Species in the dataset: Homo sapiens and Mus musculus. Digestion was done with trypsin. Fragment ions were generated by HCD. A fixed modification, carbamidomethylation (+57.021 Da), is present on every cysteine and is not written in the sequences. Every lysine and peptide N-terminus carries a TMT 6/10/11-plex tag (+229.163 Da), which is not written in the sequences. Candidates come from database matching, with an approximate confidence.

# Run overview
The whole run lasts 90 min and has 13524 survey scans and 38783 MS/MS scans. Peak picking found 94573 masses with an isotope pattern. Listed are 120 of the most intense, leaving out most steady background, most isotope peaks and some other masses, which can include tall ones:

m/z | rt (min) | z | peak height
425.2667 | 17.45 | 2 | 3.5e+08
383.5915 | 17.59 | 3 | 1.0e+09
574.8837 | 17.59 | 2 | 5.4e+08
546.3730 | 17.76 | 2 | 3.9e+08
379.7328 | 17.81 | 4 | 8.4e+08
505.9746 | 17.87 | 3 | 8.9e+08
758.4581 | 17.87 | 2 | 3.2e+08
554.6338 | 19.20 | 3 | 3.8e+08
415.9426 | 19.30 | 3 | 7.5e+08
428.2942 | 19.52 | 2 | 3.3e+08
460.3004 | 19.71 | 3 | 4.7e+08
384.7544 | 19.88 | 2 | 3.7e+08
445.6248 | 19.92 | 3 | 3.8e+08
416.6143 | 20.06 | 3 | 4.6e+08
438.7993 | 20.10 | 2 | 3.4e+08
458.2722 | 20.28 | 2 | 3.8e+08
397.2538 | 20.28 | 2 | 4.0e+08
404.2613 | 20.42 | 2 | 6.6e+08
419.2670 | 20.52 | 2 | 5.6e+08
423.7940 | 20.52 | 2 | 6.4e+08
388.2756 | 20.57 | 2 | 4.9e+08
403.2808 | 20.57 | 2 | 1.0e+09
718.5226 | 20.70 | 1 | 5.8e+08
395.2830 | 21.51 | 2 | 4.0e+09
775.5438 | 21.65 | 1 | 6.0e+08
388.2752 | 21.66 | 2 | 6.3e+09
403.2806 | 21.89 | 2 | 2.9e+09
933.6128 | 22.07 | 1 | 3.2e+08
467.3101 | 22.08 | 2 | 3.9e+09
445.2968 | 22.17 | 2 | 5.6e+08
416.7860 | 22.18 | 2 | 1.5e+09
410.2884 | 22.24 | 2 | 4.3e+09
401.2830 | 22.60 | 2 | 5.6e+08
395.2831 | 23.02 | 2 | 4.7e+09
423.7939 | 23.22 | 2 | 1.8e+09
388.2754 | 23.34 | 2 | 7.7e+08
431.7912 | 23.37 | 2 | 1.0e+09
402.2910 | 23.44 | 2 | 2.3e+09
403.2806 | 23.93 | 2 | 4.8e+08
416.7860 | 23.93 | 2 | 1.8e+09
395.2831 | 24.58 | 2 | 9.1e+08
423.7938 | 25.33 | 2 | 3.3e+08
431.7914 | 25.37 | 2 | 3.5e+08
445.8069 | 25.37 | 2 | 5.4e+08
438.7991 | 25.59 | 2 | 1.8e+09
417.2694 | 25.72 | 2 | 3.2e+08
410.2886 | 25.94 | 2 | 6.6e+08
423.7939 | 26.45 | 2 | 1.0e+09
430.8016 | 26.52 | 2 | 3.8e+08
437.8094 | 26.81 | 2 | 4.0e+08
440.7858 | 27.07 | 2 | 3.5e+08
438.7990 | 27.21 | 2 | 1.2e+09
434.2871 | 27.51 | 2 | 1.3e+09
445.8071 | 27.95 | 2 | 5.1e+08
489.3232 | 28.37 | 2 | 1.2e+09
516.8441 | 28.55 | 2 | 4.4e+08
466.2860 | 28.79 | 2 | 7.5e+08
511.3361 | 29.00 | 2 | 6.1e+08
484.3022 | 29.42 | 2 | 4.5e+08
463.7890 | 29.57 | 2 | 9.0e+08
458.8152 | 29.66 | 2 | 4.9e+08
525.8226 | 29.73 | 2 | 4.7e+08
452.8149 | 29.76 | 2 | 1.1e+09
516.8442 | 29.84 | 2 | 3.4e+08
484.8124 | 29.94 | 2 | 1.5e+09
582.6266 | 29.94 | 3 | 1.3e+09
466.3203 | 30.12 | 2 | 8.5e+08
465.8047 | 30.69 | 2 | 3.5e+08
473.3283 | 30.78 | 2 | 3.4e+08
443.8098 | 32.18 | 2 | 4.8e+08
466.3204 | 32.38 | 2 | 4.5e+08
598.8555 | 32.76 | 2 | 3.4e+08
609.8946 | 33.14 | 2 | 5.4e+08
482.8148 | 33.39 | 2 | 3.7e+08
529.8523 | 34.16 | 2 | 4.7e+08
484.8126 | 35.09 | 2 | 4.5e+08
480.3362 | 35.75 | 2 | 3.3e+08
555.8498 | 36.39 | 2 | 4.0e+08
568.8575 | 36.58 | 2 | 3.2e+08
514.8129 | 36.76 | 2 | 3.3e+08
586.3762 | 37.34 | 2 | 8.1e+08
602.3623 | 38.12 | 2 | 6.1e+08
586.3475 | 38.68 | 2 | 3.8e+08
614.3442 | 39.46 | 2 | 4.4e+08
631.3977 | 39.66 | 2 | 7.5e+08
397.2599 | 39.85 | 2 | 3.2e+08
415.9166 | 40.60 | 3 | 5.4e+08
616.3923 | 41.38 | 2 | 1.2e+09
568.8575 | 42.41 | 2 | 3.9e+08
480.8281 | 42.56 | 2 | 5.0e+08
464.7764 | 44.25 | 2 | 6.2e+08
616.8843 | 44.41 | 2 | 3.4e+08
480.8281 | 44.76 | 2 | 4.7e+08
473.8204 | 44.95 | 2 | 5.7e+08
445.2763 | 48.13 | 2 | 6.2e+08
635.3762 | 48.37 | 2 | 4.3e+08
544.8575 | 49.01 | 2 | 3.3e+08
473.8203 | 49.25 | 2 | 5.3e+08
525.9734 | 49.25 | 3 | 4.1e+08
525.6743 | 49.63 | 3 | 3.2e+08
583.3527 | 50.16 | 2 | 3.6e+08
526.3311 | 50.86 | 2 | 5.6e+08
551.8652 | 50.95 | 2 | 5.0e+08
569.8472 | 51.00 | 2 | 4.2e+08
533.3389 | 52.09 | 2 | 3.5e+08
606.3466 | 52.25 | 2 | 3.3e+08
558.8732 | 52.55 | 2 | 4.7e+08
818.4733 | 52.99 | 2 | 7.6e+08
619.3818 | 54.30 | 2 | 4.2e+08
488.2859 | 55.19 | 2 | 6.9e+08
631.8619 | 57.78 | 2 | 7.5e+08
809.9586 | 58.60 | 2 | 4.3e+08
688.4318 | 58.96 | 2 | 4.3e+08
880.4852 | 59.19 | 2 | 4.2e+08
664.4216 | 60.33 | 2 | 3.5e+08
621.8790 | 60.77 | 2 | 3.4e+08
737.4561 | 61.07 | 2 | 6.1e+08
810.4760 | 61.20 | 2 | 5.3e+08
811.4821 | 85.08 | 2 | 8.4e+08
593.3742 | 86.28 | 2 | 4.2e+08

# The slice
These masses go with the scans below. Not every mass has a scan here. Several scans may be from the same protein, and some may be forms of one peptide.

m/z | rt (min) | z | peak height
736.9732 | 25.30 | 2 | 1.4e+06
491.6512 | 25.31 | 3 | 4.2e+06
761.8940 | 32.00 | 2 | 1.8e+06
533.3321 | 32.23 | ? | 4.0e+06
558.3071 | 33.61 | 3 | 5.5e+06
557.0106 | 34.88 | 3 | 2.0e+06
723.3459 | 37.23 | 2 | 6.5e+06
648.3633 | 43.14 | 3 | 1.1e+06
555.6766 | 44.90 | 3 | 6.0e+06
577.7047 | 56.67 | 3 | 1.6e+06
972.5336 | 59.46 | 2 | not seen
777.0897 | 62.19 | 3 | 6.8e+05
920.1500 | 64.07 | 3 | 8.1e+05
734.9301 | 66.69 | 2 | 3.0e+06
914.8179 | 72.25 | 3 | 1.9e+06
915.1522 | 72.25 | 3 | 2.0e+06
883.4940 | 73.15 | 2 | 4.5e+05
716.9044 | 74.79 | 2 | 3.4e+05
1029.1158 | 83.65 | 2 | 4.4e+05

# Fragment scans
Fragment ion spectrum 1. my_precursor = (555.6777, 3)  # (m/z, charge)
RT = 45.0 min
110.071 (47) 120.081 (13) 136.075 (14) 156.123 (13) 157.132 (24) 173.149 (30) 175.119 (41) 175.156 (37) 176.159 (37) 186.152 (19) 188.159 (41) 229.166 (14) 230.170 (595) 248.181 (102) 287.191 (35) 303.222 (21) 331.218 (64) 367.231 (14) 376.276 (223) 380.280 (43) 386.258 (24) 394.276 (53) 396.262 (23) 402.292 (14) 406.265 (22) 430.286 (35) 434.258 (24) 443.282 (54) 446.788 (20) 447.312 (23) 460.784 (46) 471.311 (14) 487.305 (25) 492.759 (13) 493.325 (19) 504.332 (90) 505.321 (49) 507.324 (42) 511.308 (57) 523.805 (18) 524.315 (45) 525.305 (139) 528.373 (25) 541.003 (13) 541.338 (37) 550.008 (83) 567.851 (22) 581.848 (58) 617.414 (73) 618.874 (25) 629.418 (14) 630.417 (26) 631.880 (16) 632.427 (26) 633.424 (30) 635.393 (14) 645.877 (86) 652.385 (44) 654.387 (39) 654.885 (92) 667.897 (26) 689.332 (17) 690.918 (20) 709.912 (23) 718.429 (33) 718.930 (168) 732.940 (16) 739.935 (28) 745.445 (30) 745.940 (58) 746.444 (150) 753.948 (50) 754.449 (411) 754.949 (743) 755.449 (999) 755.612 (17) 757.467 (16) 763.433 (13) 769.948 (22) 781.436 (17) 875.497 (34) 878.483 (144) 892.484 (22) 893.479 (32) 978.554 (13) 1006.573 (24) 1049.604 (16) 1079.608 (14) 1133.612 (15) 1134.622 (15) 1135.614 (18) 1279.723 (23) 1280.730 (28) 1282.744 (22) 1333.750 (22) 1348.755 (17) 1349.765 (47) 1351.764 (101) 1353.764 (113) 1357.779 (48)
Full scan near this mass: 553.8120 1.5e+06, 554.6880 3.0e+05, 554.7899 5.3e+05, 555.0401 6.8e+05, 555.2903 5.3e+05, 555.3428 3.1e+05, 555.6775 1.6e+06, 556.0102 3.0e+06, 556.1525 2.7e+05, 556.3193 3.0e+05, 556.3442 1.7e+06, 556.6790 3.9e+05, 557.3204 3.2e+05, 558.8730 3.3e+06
Annotated peaks: 376.276 is y1; 505.321 is y2; 652.385 is y3; 781.436 is y4; 878.483 is y5; 331.218 is b1; 430.286 is b2; 394.276 is b3(2+); 507.324 is b5(2+); 487.305 is y2-18; 303.222 is a1; 402.292 is a2; 550.008 is precursor-17(3+); 120.081 is immonium F; 230.170 is whole tag
ID: TVKPEFEK [strong]

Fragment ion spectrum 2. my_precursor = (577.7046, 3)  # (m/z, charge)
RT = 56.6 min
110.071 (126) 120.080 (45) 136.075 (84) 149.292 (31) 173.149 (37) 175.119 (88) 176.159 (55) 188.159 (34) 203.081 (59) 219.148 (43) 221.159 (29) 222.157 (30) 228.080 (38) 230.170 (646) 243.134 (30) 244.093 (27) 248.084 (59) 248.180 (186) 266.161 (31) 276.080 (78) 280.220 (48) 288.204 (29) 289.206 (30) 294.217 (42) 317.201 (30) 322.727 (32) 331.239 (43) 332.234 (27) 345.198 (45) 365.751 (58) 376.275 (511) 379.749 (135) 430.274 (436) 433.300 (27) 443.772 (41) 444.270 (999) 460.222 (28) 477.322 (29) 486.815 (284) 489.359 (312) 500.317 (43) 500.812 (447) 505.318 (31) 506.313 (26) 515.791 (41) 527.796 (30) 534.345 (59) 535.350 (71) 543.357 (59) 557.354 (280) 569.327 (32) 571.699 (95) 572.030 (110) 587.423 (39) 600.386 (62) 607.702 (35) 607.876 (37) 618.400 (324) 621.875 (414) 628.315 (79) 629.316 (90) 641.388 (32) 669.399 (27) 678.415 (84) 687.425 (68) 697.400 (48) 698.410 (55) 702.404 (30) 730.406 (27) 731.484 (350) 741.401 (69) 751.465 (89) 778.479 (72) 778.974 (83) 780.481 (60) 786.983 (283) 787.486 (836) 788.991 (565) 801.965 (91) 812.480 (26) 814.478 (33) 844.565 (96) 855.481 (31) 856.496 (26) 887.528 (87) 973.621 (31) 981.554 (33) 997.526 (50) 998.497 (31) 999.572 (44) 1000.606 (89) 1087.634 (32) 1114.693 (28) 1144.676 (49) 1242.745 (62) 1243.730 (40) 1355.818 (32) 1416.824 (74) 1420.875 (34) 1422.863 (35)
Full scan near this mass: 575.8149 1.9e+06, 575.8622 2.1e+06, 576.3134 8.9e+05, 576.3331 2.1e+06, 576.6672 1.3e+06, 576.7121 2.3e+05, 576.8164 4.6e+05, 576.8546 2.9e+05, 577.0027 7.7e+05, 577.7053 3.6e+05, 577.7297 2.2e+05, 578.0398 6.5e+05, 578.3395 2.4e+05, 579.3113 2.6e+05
Annotated peaks: 376.275 is y1; 489.359 is y2; 618.400 is y3; 731.484 is y4; 844.565 is y5; 1144.676 is y8; 587.423 is b1; 294.217 is b1(2+); 322.727 is b2(2+); 379.749 is b3(2+); 887.528 is b4; 444.270 is b4(2+); 500.812 is b5(2+); 557.354 is b6(2+); 1242.745 is b7; 621.875 is b7(2+); 1355.818 is b8; 678.415 is b8(2+); 600.386 is y3-18; 571.699 is precursor-18(3+); 572.030 is precursor-17(3+); 243.134 is EI internal; 244.093 is NE internal; 230.170 is whole tag
ID: KGNEILELK [very strong]

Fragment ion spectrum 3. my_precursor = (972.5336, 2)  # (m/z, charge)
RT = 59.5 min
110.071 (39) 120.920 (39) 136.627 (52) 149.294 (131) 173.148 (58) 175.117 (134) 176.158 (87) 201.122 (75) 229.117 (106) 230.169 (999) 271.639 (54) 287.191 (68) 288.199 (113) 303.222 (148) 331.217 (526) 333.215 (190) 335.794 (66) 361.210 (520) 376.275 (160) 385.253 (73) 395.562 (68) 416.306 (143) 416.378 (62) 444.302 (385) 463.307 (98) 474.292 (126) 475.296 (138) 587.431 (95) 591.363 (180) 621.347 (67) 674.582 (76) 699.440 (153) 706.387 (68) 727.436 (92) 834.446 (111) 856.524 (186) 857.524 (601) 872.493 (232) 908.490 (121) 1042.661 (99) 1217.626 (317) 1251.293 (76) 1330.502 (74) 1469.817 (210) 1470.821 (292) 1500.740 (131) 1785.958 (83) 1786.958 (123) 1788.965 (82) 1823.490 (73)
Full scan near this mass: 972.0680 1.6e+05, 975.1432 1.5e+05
Annotated peaks: 376.275 is y1; 463.307 is y2; 591.363 is y3; 706.387 is y4; 834.446 is y5; 1217.626 is y9; 1500.740 is y11; 331.217 is b1; 444.302 is b2; 727.436 is b4; 303.222 is a1; 416.306 is a2; 699.440 is a4; 230.169 is whole tag
ID: TLPWPSAQQDQSK [very strong]

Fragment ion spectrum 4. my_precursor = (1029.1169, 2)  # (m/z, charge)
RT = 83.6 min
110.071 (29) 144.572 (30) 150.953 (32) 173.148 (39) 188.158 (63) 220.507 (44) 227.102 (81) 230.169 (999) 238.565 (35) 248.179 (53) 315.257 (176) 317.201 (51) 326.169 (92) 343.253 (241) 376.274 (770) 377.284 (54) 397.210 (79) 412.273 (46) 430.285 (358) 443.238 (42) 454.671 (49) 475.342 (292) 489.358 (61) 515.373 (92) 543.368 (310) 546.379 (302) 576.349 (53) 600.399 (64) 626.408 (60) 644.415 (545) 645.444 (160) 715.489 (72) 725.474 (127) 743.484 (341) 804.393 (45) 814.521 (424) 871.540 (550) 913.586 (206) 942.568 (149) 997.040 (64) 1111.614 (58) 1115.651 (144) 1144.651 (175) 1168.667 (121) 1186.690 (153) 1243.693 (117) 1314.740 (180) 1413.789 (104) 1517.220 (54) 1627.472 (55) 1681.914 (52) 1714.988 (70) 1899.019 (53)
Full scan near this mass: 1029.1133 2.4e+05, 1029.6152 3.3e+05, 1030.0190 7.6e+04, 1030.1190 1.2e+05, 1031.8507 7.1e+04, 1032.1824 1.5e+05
Annotated peaks: 376.274 is y1; 475.342 is y2; 546.379 is y3; 645.444 is y4; 871.540 is y6; 942.568 is y7; 1144.651 is y9; 1243.693 is y10; 1314.740 is y11; 1714.988 is y15; 343.253 is b1; 430.285 is b2; 543.368 is b3; 644.415 is b4; 743.484 is b5; 814.521 is b6; 913.586 is b7; 1115.651 is b9; 1186.690 is b10; 412.273 is b2-18; 626.408 is b4-18; 725.474 is b5-18; 1168.667 is b10-18; 315.257 is a1; 515.373 is a3; 715.489 is a5; 227.102 is PE internal; 326.169 is PEV internal; 397.210 is APEV internal; 230.169 is whole tag
ID: LSLTVAVDSAPEVAVK [very strong]

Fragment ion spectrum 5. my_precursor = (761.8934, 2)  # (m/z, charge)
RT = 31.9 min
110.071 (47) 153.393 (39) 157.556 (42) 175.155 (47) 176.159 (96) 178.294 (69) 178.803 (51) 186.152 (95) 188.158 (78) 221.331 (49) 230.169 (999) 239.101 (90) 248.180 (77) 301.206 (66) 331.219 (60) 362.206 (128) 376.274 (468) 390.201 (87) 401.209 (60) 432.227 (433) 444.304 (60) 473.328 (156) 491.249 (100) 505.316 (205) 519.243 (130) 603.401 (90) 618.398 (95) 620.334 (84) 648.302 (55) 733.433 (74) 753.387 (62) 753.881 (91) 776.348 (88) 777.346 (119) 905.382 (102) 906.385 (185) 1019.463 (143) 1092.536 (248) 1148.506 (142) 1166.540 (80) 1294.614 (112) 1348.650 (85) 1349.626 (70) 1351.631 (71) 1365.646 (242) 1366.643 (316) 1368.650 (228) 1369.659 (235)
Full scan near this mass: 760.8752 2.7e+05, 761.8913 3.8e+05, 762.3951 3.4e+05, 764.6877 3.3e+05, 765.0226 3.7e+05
Annotated peaks: 376.274 is y1; 505.316 is y2; 618.398 is y3; 390.201 is b1; 519.243 is b2; 776.348 is b4; 905.382 is b5; 362.206 is a1; 491.249 is a2; 753.387 is precursor-17(2+); 230.169 is whole tag
ID: CEQEELEK [very strong]

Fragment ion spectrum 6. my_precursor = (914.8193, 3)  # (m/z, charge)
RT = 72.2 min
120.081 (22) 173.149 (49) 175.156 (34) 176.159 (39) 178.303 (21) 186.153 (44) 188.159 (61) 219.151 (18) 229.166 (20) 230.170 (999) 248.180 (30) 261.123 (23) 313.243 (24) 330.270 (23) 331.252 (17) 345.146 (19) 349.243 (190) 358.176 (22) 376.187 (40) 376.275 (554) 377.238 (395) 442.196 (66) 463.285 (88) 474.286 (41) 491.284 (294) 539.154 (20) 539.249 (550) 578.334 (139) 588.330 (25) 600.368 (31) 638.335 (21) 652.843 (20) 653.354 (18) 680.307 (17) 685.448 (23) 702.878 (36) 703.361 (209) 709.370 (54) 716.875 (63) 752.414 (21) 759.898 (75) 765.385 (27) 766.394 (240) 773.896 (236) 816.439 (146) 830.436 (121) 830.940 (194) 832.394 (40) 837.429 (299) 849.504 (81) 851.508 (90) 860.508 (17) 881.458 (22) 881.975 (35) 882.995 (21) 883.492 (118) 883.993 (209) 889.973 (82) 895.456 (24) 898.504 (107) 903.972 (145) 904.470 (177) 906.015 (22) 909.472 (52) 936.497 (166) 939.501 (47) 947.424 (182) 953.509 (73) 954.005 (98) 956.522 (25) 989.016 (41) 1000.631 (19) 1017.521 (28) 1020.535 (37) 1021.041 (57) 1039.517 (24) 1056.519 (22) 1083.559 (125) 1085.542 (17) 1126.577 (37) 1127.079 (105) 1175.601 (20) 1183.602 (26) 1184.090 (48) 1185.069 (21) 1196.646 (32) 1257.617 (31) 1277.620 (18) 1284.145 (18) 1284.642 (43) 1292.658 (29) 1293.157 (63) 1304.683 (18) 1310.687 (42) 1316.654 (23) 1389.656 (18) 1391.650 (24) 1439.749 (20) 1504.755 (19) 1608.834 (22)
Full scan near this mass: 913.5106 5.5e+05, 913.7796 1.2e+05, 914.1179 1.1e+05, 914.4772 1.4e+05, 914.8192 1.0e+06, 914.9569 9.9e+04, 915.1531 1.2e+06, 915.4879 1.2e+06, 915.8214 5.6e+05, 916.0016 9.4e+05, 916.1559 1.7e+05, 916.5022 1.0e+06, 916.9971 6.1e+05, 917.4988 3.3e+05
Annotated peaks: 376.275 is y1; 578.334 is y3; 709.370 is y4; 766.394 is y5; 837.429 is y6; 936.497 is y7; 1083.559 is y8; 1196.646 is y9; 1310.687 is y10; 898.504 is y12(2+); 1020.535 is y14(2+); 1183.602 is y17(2+); 377.238 is b1; 491.284 is b2; 588.330 is b3; 703.361 is b4; 832.394 is b5; 947.424 is b6; 1304.683 is b7; 652.843 is b7(2+); 716.875 is b8(2+); 773.896 is b9(2+); 830.436 is b10(2+); 903.972 is b11(2+); 953.509 is b12(2+); 989.016 is b13(2+); 1017.521 is b14(2+); 1126.577 is b16(2+); 1184.090 is b17(2+); 765.385 is b9-17(2+); 895.456 is b11-17(2+); 349.243 is a1; 463.285 is a2; 600.368 is KQN internal; 120.081 is immonium F; 230.170 is whole tag; 830.940 is b10(2+) M+1; 904.470 is b11(2+) M+1; 954.005 is b12(2+) M+1; 1021.041 is y14(2+) M+1
ID: FNPDEDKQNLFVAGMSDK [very strong]

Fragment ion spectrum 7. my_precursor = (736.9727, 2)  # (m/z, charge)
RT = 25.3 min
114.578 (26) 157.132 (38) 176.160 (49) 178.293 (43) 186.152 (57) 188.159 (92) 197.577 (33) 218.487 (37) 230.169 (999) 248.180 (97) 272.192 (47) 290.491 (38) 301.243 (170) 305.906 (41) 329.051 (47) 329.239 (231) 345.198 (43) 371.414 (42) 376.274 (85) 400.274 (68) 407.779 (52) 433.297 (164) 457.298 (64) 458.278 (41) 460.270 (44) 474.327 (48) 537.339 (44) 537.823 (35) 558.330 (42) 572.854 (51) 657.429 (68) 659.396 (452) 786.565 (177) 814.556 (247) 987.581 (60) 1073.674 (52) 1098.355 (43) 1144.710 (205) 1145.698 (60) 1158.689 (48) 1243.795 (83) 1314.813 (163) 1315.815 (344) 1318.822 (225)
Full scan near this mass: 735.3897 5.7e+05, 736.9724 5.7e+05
Annotated peaks: 376.274 is y1; 433.297 is y2; 659.396 is y4; 1073.674 is y6; 537.339 is y6(2+); 1144.710 is y7; 572.854 is y7(2+); 329.239 is b1; 400.274 is b2; 457.298 is b3; 814.556 is b4; 407.779 is b4(2+); 301.243 is a1; 786.565 is a4; 230.169 is whole tag
ID: VAGKPEGK [very strong]

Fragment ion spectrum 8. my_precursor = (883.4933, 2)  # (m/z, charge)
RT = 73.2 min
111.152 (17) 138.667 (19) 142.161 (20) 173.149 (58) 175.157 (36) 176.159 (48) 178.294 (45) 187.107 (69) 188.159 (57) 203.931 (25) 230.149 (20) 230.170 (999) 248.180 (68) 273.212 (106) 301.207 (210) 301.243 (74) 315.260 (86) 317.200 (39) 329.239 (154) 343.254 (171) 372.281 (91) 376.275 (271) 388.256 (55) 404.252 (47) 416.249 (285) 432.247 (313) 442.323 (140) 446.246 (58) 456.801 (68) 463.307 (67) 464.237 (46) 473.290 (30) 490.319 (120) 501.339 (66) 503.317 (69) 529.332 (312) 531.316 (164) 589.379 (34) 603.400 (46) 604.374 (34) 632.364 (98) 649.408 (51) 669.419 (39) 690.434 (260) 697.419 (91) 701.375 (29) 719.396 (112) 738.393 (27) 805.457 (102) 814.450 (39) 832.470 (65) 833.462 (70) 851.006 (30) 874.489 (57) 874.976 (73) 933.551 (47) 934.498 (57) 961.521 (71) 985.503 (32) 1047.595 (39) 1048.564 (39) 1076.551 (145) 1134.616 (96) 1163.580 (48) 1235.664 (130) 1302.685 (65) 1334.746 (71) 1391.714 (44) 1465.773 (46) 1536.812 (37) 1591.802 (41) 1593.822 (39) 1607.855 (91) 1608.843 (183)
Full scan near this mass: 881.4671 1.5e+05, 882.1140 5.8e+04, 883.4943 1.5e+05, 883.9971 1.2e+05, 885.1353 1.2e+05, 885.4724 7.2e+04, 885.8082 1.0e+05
Annotated peaks: 376.275 is y1; 490.319 is y2; 603.400 is y3; 690.434 is y4; 805.457 is y5; 934.498 is y6; 1047.595 is y7; 1134.616 is y8; 1235.664 is y9; 1334.746 is y10; 1465.773 is y11; 301.207 is b1; 432.247 is b2; 531.316 is b3; 632.364 is b4; 719.396 is b5; 832.470 is b6; 961.521 is b7; 1076.551 is b8; 1163.580 is b9; 473.290 is y2-17; 273.212 is a1; 404.252 is a2; 503.317 is a3; 874.489 is precursor-18(2+); 874.976 is precursor-17(2+); 230.170 is whole tag
ID: AMVTSLEDSLNK [very strong]

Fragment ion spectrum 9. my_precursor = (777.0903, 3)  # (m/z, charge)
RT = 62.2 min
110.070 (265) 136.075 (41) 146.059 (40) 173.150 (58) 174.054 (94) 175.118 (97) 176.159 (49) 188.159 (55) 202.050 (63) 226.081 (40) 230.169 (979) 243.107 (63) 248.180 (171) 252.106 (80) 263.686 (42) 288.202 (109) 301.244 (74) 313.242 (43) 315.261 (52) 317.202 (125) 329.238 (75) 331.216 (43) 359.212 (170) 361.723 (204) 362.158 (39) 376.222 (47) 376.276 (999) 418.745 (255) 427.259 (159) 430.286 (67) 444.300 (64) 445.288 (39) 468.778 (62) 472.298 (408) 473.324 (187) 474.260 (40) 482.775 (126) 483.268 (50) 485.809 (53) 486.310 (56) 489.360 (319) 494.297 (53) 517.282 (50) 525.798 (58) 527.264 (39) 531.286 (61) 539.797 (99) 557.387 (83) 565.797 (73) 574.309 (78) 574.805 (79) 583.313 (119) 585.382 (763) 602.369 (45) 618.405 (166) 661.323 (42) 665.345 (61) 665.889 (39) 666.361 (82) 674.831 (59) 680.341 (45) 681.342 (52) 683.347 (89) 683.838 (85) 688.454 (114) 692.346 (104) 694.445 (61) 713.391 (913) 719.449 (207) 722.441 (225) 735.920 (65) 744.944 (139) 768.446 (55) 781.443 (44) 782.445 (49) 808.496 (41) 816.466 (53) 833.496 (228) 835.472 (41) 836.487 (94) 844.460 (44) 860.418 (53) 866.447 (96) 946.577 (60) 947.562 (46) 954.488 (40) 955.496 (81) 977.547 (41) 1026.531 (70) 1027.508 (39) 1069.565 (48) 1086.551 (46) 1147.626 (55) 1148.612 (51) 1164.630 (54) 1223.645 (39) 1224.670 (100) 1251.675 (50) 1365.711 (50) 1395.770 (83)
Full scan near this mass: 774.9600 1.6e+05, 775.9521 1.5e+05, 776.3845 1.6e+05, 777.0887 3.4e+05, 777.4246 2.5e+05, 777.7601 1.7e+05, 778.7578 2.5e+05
Annotated peaks: 376.276 is y1; 489.360 is y2; 618.405 is y3; 719.449 is y4; 833.496 is y5; 946.577 is y6; 1251.675 is y8; 1365.711 is y9; 359.212 is b1; 472.298 is b2; 585.382 is b3; 722.441 is b4; 361.723 is b4(2+); 836.487 is b5; 418.745 is b5(2+); 482.775 is b6(2+); 539.797 is b7(2+); 583.313 is b8(2+); 692.346 is b9(2+); 816.466 is y5-17; 474.260 is b6-17(2+); 531.286 is b7-17(2+); 574.309 is b8-18(2+); 574.805 is b8-17(2+); 683.347 is b9-18(2+); 683.838 is b9-17(2+); 331.216 is a1; 444.300 is a2; 557.387 is a3; 694.445 is a4; 243.107 is NQ internal; 110.070 is immonium H; 230.169 is whole tag
ID: ELLHNQNSW[Dioxidation]LNTELK [strong]

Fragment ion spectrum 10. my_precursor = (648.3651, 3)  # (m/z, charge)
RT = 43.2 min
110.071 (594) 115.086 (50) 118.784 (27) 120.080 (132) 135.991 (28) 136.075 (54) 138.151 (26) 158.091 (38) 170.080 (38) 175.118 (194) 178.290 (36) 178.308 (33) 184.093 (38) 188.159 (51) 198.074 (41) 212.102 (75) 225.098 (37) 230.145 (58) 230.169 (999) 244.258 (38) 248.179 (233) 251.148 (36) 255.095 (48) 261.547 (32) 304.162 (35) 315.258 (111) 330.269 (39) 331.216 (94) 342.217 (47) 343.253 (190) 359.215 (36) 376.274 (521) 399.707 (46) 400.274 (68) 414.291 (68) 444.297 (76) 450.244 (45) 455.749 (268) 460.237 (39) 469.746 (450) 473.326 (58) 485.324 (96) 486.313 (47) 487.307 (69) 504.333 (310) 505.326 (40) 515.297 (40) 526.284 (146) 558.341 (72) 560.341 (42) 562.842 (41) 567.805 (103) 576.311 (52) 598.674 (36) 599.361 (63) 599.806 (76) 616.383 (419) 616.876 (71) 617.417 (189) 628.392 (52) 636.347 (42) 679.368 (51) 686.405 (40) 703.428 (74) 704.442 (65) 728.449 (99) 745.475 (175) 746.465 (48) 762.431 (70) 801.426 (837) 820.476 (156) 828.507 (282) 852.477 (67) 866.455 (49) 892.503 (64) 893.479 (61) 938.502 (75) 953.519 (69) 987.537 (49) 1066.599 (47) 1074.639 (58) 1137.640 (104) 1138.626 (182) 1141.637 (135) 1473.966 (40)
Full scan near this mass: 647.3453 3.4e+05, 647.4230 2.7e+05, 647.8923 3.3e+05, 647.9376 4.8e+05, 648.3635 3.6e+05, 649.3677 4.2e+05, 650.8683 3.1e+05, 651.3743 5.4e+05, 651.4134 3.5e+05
Annotated peaks: 376.274 is y1; 504.333 is y2; 617.417 is y3; 745.475 is y4; 892.503 is y5; 343.253 is b1; 414.291 is b2; 485.324 is b3; 599.361 is b4; 686.405 is b5; 801.426 is b6; 469.746 is b7(2+); 526.284 is b8(2+); 599.806 is b9(2+); 487.307 is y2-17; 728.449 is y4-17; 828.507 is y5-64; 315.258 is a1; 251.148 is HL internal; 110.071 is immonium H; 230.169 is whole tag
ID: LAANSDHLM[Oxidation]QIQK [very strong]

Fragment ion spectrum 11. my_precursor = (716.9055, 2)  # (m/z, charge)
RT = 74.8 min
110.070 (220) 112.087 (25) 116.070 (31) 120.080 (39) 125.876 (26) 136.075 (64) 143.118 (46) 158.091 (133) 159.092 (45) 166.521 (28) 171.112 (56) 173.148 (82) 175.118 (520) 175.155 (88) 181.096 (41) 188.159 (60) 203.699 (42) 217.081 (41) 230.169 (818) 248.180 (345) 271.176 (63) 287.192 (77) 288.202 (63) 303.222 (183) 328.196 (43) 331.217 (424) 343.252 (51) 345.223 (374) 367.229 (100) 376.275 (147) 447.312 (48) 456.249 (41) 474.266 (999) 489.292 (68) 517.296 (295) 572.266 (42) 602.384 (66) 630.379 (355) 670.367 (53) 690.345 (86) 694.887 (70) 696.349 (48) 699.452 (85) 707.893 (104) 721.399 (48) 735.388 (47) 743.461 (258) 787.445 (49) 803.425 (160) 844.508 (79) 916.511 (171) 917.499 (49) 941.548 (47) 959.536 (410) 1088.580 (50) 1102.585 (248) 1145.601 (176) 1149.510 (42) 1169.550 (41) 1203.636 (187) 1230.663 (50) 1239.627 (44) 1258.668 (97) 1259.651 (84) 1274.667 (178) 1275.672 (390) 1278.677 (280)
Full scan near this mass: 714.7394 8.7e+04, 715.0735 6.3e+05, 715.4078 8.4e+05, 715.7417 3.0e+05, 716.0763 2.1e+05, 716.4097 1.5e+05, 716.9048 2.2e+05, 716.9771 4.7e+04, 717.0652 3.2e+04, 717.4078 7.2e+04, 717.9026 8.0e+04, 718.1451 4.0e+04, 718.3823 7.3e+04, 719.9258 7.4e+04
Annotated peaks: 175.118 is y1; 288.202 is y2; 345.223 is y3; 474.266 is y4; 690.345 is y6; 803.425 is y7; 916.511 is y8; 1102.585 is y9; 331.217 is b1; 517.296 is b2; 630.379 is b3; 743.461 is b4; 844.508 is b5; 959.536 is b6; 1088.580 is b7; 1145.601 is b8; 158.091 is y1-17; 271.176 is y2-17; 328.196 is y3-17; 572.266 is y5-17; 303.222 is a1; 602.384 is a3; 707.893 is precursor-18(2+); 143.118 is GL-28 internal; 171.112 is GL internal; 217.081 is TD internal; 112.087 is immonium R-17; 159.092 is immonium W; 230.169 is whole tag
ID: TWLLTDEGLR [very strong]

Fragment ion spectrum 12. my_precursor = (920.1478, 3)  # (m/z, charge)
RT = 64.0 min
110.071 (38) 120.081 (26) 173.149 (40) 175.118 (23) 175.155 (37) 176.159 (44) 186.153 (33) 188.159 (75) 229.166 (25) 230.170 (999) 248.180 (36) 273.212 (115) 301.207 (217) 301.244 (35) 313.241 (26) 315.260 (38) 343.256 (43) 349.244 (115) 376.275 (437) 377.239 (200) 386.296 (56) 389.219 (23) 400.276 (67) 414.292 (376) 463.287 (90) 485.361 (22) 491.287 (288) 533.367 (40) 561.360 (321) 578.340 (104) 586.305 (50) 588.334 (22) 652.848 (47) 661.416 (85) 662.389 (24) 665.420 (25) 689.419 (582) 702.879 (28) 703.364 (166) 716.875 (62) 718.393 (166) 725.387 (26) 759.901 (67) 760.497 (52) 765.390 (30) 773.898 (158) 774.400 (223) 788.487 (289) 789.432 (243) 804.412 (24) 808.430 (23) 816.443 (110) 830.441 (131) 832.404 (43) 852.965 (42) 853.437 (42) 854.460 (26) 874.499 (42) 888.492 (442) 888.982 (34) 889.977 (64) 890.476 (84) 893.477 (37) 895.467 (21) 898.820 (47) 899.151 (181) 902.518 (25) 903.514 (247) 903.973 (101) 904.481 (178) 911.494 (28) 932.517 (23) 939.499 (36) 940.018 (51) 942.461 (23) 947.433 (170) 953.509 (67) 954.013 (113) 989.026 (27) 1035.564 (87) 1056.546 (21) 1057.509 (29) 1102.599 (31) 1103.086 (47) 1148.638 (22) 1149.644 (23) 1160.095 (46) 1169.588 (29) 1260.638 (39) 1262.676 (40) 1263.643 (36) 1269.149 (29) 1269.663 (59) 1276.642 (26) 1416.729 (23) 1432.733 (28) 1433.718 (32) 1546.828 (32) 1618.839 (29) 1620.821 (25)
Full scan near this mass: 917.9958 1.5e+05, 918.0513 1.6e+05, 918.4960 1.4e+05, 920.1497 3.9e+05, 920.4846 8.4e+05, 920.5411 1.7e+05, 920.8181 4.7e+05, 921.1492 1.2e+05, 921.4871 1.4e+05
Relative to scan 6, this peptide measures about 15.99 Da heavier. The peaks in common include scan 6's b8(2+), b9(2+), b10(2+), b11(2+), b12(2+), b13(2+), y1 and y3.
Annotated peaks: 376.275 is y1; 578.340 is y3; 377.239 is b1; 588.334 is b3; 703.364 is b4; 832.404 is b5; 947.433 is b6; 652.848 is b7(2+); 716.875 is b8(2+); 773.898 is b9(2+); 830.441 is b10(2+); 903.973 is b11(2+); 953.509 is b12(2+); 989.026 is b13(2+); 718.393 is y5-64; 789.432 is y6-64; 1035.564 is y8-64; 765.390 is b9-17(2+); 895.467 is b11-17(2+); 349.244 is a1; 463.287 is a2; 804.412 is a5; 898.820 is precursor-64(3+); 120.081 is immonium F; 230.170 is whole tag; 774.400 is b9(2+) M+1; 904.481 is b11(2+) M+1; 954.013 is b12(2+) M+1
ID: FNPDEDKQNLFVAGM[Oxidation]SDK [very strong]

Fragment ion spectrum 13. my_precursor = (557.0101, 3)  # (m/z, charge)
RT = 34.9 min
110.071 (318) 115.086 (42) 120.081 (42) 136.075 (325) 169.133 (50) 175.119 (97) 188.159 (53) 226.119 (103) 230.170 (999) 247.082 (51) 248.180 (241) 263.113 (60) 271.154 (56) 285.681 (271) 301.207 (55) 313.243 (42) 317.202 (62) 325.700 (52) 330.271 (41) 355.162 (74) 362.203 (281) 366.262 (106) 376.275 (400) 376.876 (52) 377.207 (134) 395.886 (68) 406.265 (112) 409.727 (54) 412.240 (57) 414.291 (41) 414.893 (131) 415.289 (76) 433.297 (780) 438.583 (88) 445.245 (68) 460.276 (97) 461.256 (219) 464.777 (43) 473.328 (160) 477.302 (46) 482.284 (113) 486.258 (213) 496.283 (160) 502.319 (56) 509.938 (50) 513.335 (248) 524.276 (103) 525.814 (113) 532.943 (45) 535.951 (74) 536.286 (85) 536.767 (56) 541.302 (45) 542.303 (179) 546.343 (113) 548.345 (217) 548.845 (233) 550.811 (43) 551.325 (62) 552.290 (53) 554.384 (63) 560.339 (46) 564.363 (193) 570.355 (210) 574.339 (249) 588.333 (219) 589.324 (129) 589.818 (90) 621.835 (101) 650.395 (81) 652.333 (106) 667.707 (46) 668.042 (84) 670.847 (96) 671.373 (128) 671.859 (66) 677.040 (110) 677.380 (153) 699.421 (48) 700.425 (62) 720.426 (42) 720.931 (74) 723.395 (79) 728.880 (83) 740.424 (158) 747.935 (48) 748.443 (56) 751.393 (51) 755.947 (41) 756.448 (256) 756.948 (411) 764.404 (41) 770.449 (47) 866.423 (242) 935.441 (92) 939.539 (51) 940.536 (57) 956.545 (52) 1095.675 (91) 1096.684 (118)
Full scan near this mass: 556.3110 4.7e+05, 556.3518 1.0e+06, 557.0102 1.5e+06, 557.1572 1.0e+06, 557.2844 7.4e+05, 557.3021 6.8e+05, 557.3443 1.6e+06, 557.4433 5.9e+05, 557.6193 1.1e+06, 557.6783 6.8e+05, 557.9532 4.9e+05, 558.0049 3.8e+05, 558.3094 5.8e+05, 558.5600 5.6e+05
Annotated peaks: 175.119 is y1; 542.303 is y5; 1095.675 is y8; 548.345 is y8(2+); 317.202 is b1; 461.256 is b3; 574.339 is b4; 564.363 is b7(2+); 546.343 is a4; 230.170 is whole tag; 548.845 is y8(2+) M+1; 1096.684 is y8 M+1
ID: SSGIPVKPVNGR [strong]

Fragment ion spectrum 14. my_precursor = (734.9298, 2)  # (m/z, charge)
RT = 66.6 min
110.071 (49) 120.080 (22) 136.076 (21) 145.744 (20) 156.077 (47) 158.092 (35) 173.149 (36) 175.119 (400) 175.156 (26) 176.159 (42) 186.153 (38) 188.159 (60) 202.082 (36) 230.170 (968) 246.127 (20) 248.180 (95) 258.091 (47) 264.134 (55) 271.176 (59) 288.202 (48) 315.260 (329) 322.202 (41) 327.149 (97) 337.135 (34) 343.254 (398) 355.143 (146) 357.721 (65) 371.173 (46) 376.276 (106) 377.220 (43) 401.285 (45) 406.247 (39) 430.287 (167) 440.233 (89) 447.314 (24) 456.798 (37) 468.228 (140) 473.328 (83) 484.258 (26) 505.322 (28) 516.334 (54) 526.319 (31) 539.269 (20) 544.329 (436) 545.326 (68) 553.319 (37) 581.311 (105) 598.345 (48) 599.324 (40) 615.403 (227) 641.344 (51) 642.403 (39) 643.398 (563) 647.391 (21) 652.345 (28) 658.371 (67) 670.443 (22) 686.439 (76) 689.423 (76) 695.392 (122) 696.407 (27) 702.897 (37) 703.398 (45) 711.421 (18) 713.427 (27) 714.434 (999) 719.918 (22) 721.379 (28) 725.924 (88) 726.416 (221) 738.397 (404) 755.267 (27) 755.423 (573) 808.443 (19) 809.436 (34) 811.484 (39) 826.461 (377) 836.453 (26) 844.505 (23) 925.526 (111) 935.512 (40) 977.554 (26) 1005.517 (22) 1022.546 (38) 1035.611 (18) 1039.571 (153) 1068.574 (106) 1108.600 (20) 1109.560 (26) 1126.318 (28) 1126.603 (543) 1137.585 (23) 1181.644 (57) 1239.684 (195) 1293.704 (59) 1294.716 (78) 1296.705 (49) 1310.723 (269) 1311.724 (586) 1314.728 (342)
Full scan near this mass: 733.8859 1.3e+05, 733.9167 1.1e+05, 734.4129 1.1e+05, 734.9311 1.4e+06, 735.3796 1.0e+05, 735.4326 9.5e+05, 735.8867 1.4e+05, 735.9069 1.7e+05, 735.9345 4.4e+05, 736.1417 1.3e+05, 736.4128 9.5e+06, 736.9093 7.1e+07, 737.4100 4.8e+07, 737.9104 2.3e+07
Annotated peaks: 175.119 is y1; 288.202 is y2; 401.285 is y3; 658.371 is y5; 755.423 is y6; 826.461 is y7; 925.526 is y8; 1039.571 is y9; 1126.603 is y10; 343.254 is b1; 430.287 is b2; 544.329 is b3; 643.398 is b4; 714.434 is b5; 811.484 is b6; 1068.574 is b8; 1181.644 is b9; 158.092 is y1-17; 271.176 is y2-17; 641.344 is y5-17; 738.397 is y6-17; 809.436 is y7-17; 1022.546 is y9-17; 1108.600 is y10-18; 526.319 is b3-18; 315.260 is a1; 516.334 is a3; 615.403 is a4; 686.439 is a5; 725.924 is precursor-18(2+); 726.416 is precursor-17(2+); 202.082 is SN internal; 258.091 is PC internal; 355.143 is PPC internal; 371.173 is PCI internal; 468.228 is PPCI internal; 484.258 is PCIL internal; 581.311 is PPCIL internal; 230.170 is whole tag
ID: LSNVAPPCILR [very strong]

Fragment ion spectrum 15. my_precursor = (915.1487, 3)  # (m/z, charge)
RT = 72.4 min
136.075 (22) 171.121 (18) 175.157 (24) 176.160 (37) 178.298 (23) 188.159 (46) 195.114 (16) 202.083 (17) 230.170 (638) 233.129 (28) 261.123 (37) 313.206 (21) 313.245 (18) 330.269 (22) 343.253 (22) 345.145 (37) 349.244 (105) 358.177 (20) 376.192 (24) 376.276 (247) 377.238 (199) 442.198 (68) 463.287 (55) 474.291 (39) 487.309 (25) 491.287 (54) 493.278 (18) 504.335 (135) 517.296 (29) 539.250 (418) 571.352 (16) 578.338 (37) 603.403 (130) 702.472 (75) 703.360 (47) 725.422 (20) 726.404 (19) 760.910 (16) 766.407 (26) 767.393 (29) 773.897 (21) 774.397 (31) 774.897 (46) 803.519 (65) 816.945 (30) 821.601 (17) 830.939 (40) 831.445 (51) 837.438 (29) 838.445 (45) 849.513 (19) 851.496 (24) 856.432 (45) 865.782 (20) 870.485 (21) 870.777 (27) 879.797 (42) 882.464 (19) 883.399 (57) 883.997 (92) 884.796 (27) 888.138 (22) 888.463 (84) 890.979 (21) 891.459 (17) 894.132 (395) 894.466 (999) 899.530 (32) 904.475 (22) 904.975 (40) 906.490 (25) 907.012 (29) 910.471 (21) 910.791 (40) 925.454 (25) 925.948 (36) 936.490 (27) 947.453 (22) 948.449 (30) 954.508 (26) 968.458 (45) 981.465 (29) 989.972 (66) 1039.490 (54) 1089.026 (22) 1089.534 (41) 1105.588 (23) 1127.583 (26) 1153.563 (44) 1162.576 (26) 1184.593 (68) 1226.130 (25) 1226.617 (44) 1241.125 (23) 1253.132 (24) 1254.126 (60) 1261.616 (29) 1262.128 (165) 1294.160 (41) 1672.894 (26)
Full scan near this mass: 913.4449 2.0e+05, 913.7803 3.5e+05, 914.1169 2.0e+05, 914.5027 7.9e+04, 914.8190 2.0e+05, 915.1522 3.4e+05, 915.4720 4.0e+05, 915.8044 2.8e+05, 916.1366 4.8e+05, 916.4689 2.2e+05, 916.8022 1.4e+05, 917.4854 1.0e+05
Relative to scan 6, the neutral mass is about 0.99 Da heavier. Recurring here: that scan's b1, b2, b4, y1, y3, y5, y6 and y7. Moved by the same mass, divided by the ion's charge: scan 6's b9(2+) to 774.397, b10(2+) to 830.939, b11(2+) to 904.475, b17(2+) to 1184.593.
Annotated peaks: 376.276 is y1; 578.338 is y3; 766.407 is y5; 837.438 is y6; 936.490 is y7; 377.238 is b1; 491.287 is b2; 703.360 is b4; 947.453 is b6; 774.397 is b9(2+); 830.939 is b10(2+); 904.475 is b11(2+); 1184.593 is b17(2+); 349.244 is a1; 463.287 is a2; 230.170 is whole tag; 774.897 is b9(2+) M+1; 831.445 is b10(2+) M+1; 904.975 is b11(2+) M+1
ID: FNPDEDKQN[Deamidated]LFVAGMSDK [moderate]; alternatively FNPDEDKQ[Deamidated]NLFVAGMSDK [very weak]
The doubt is over which residue is modified.

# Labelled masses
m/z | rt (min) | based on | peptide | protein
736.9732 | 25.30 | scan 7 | VAGKPEGK | Nav1
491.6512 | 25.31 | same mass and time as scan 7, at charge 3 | VAGKPEGK | Nav1
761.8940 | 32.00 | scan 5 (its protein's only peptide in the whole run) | CEQEELEK | Hoxb8 (rests on one peptide)
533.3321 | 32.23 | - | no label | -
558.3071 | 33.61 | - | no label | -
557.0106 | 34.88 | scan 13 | SSGIPVKPVNGR | Nav1
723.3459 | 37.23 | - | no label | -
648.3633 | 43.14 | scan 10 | LAANSDHLM[Oxidation]QIQK | IntS13
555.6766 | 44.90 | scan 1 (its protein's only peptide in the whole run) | TVKPEFEK | Npr3 (rests on one peptide)
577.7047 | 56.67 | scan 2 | KGNEILELK | Tpr
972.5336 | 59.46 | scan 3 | TLPWPSAQQDQSK | Nav1
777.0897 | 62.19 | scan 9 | ELLHNQNSW[Dioxidation]LNTELK | Tpr
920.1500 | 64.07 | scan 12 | FNPDEDKQNLFVAGM[Oxidation]SDK | Cdc40
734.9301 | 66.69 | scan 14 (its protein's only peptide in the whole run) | LSNVAPPCILR | Mapre3 (rests on one peptide)
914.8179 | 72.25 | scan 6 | FNPDEDKQNLFVAGMSDK | Cdc40
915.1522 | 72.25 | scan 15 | FNPDEDKQN[Deamidated]LFVAGMSDK (site uncertain) | Cdc40
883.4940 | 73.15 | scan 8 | AMVTSLEDSLNK | Tpr
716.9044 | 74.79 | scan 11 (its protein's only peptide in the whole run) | TWLLTDEGLR | Rpap1 (rests on one peptide)
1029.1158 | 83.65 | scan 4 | LSLTVAVDSAPEVAVK | Cdc40

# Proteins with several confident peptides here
- Scans 2, 8 and 9: 3 peptides of Nucleoprotein TPR (Tpr, F6ZDS4). These scans cover residues 262-276, 289-297 and 1041-1052 of its 2431 residues.
- Scans 3, 7 and 13: 3 peptides of Neuron navigator 1 (Nav1, Q8CH77). These scans cover residues 556-563, 637-648 and 1796-1808 of its 1875 residues.
- Scans 4, 6, 12 and 15: 2 peptides of Pre-mRNA-processing factor 17 (Cdc40, Q9DC48). These scans cover residues 48-63 and 381-398 of its 579 residues.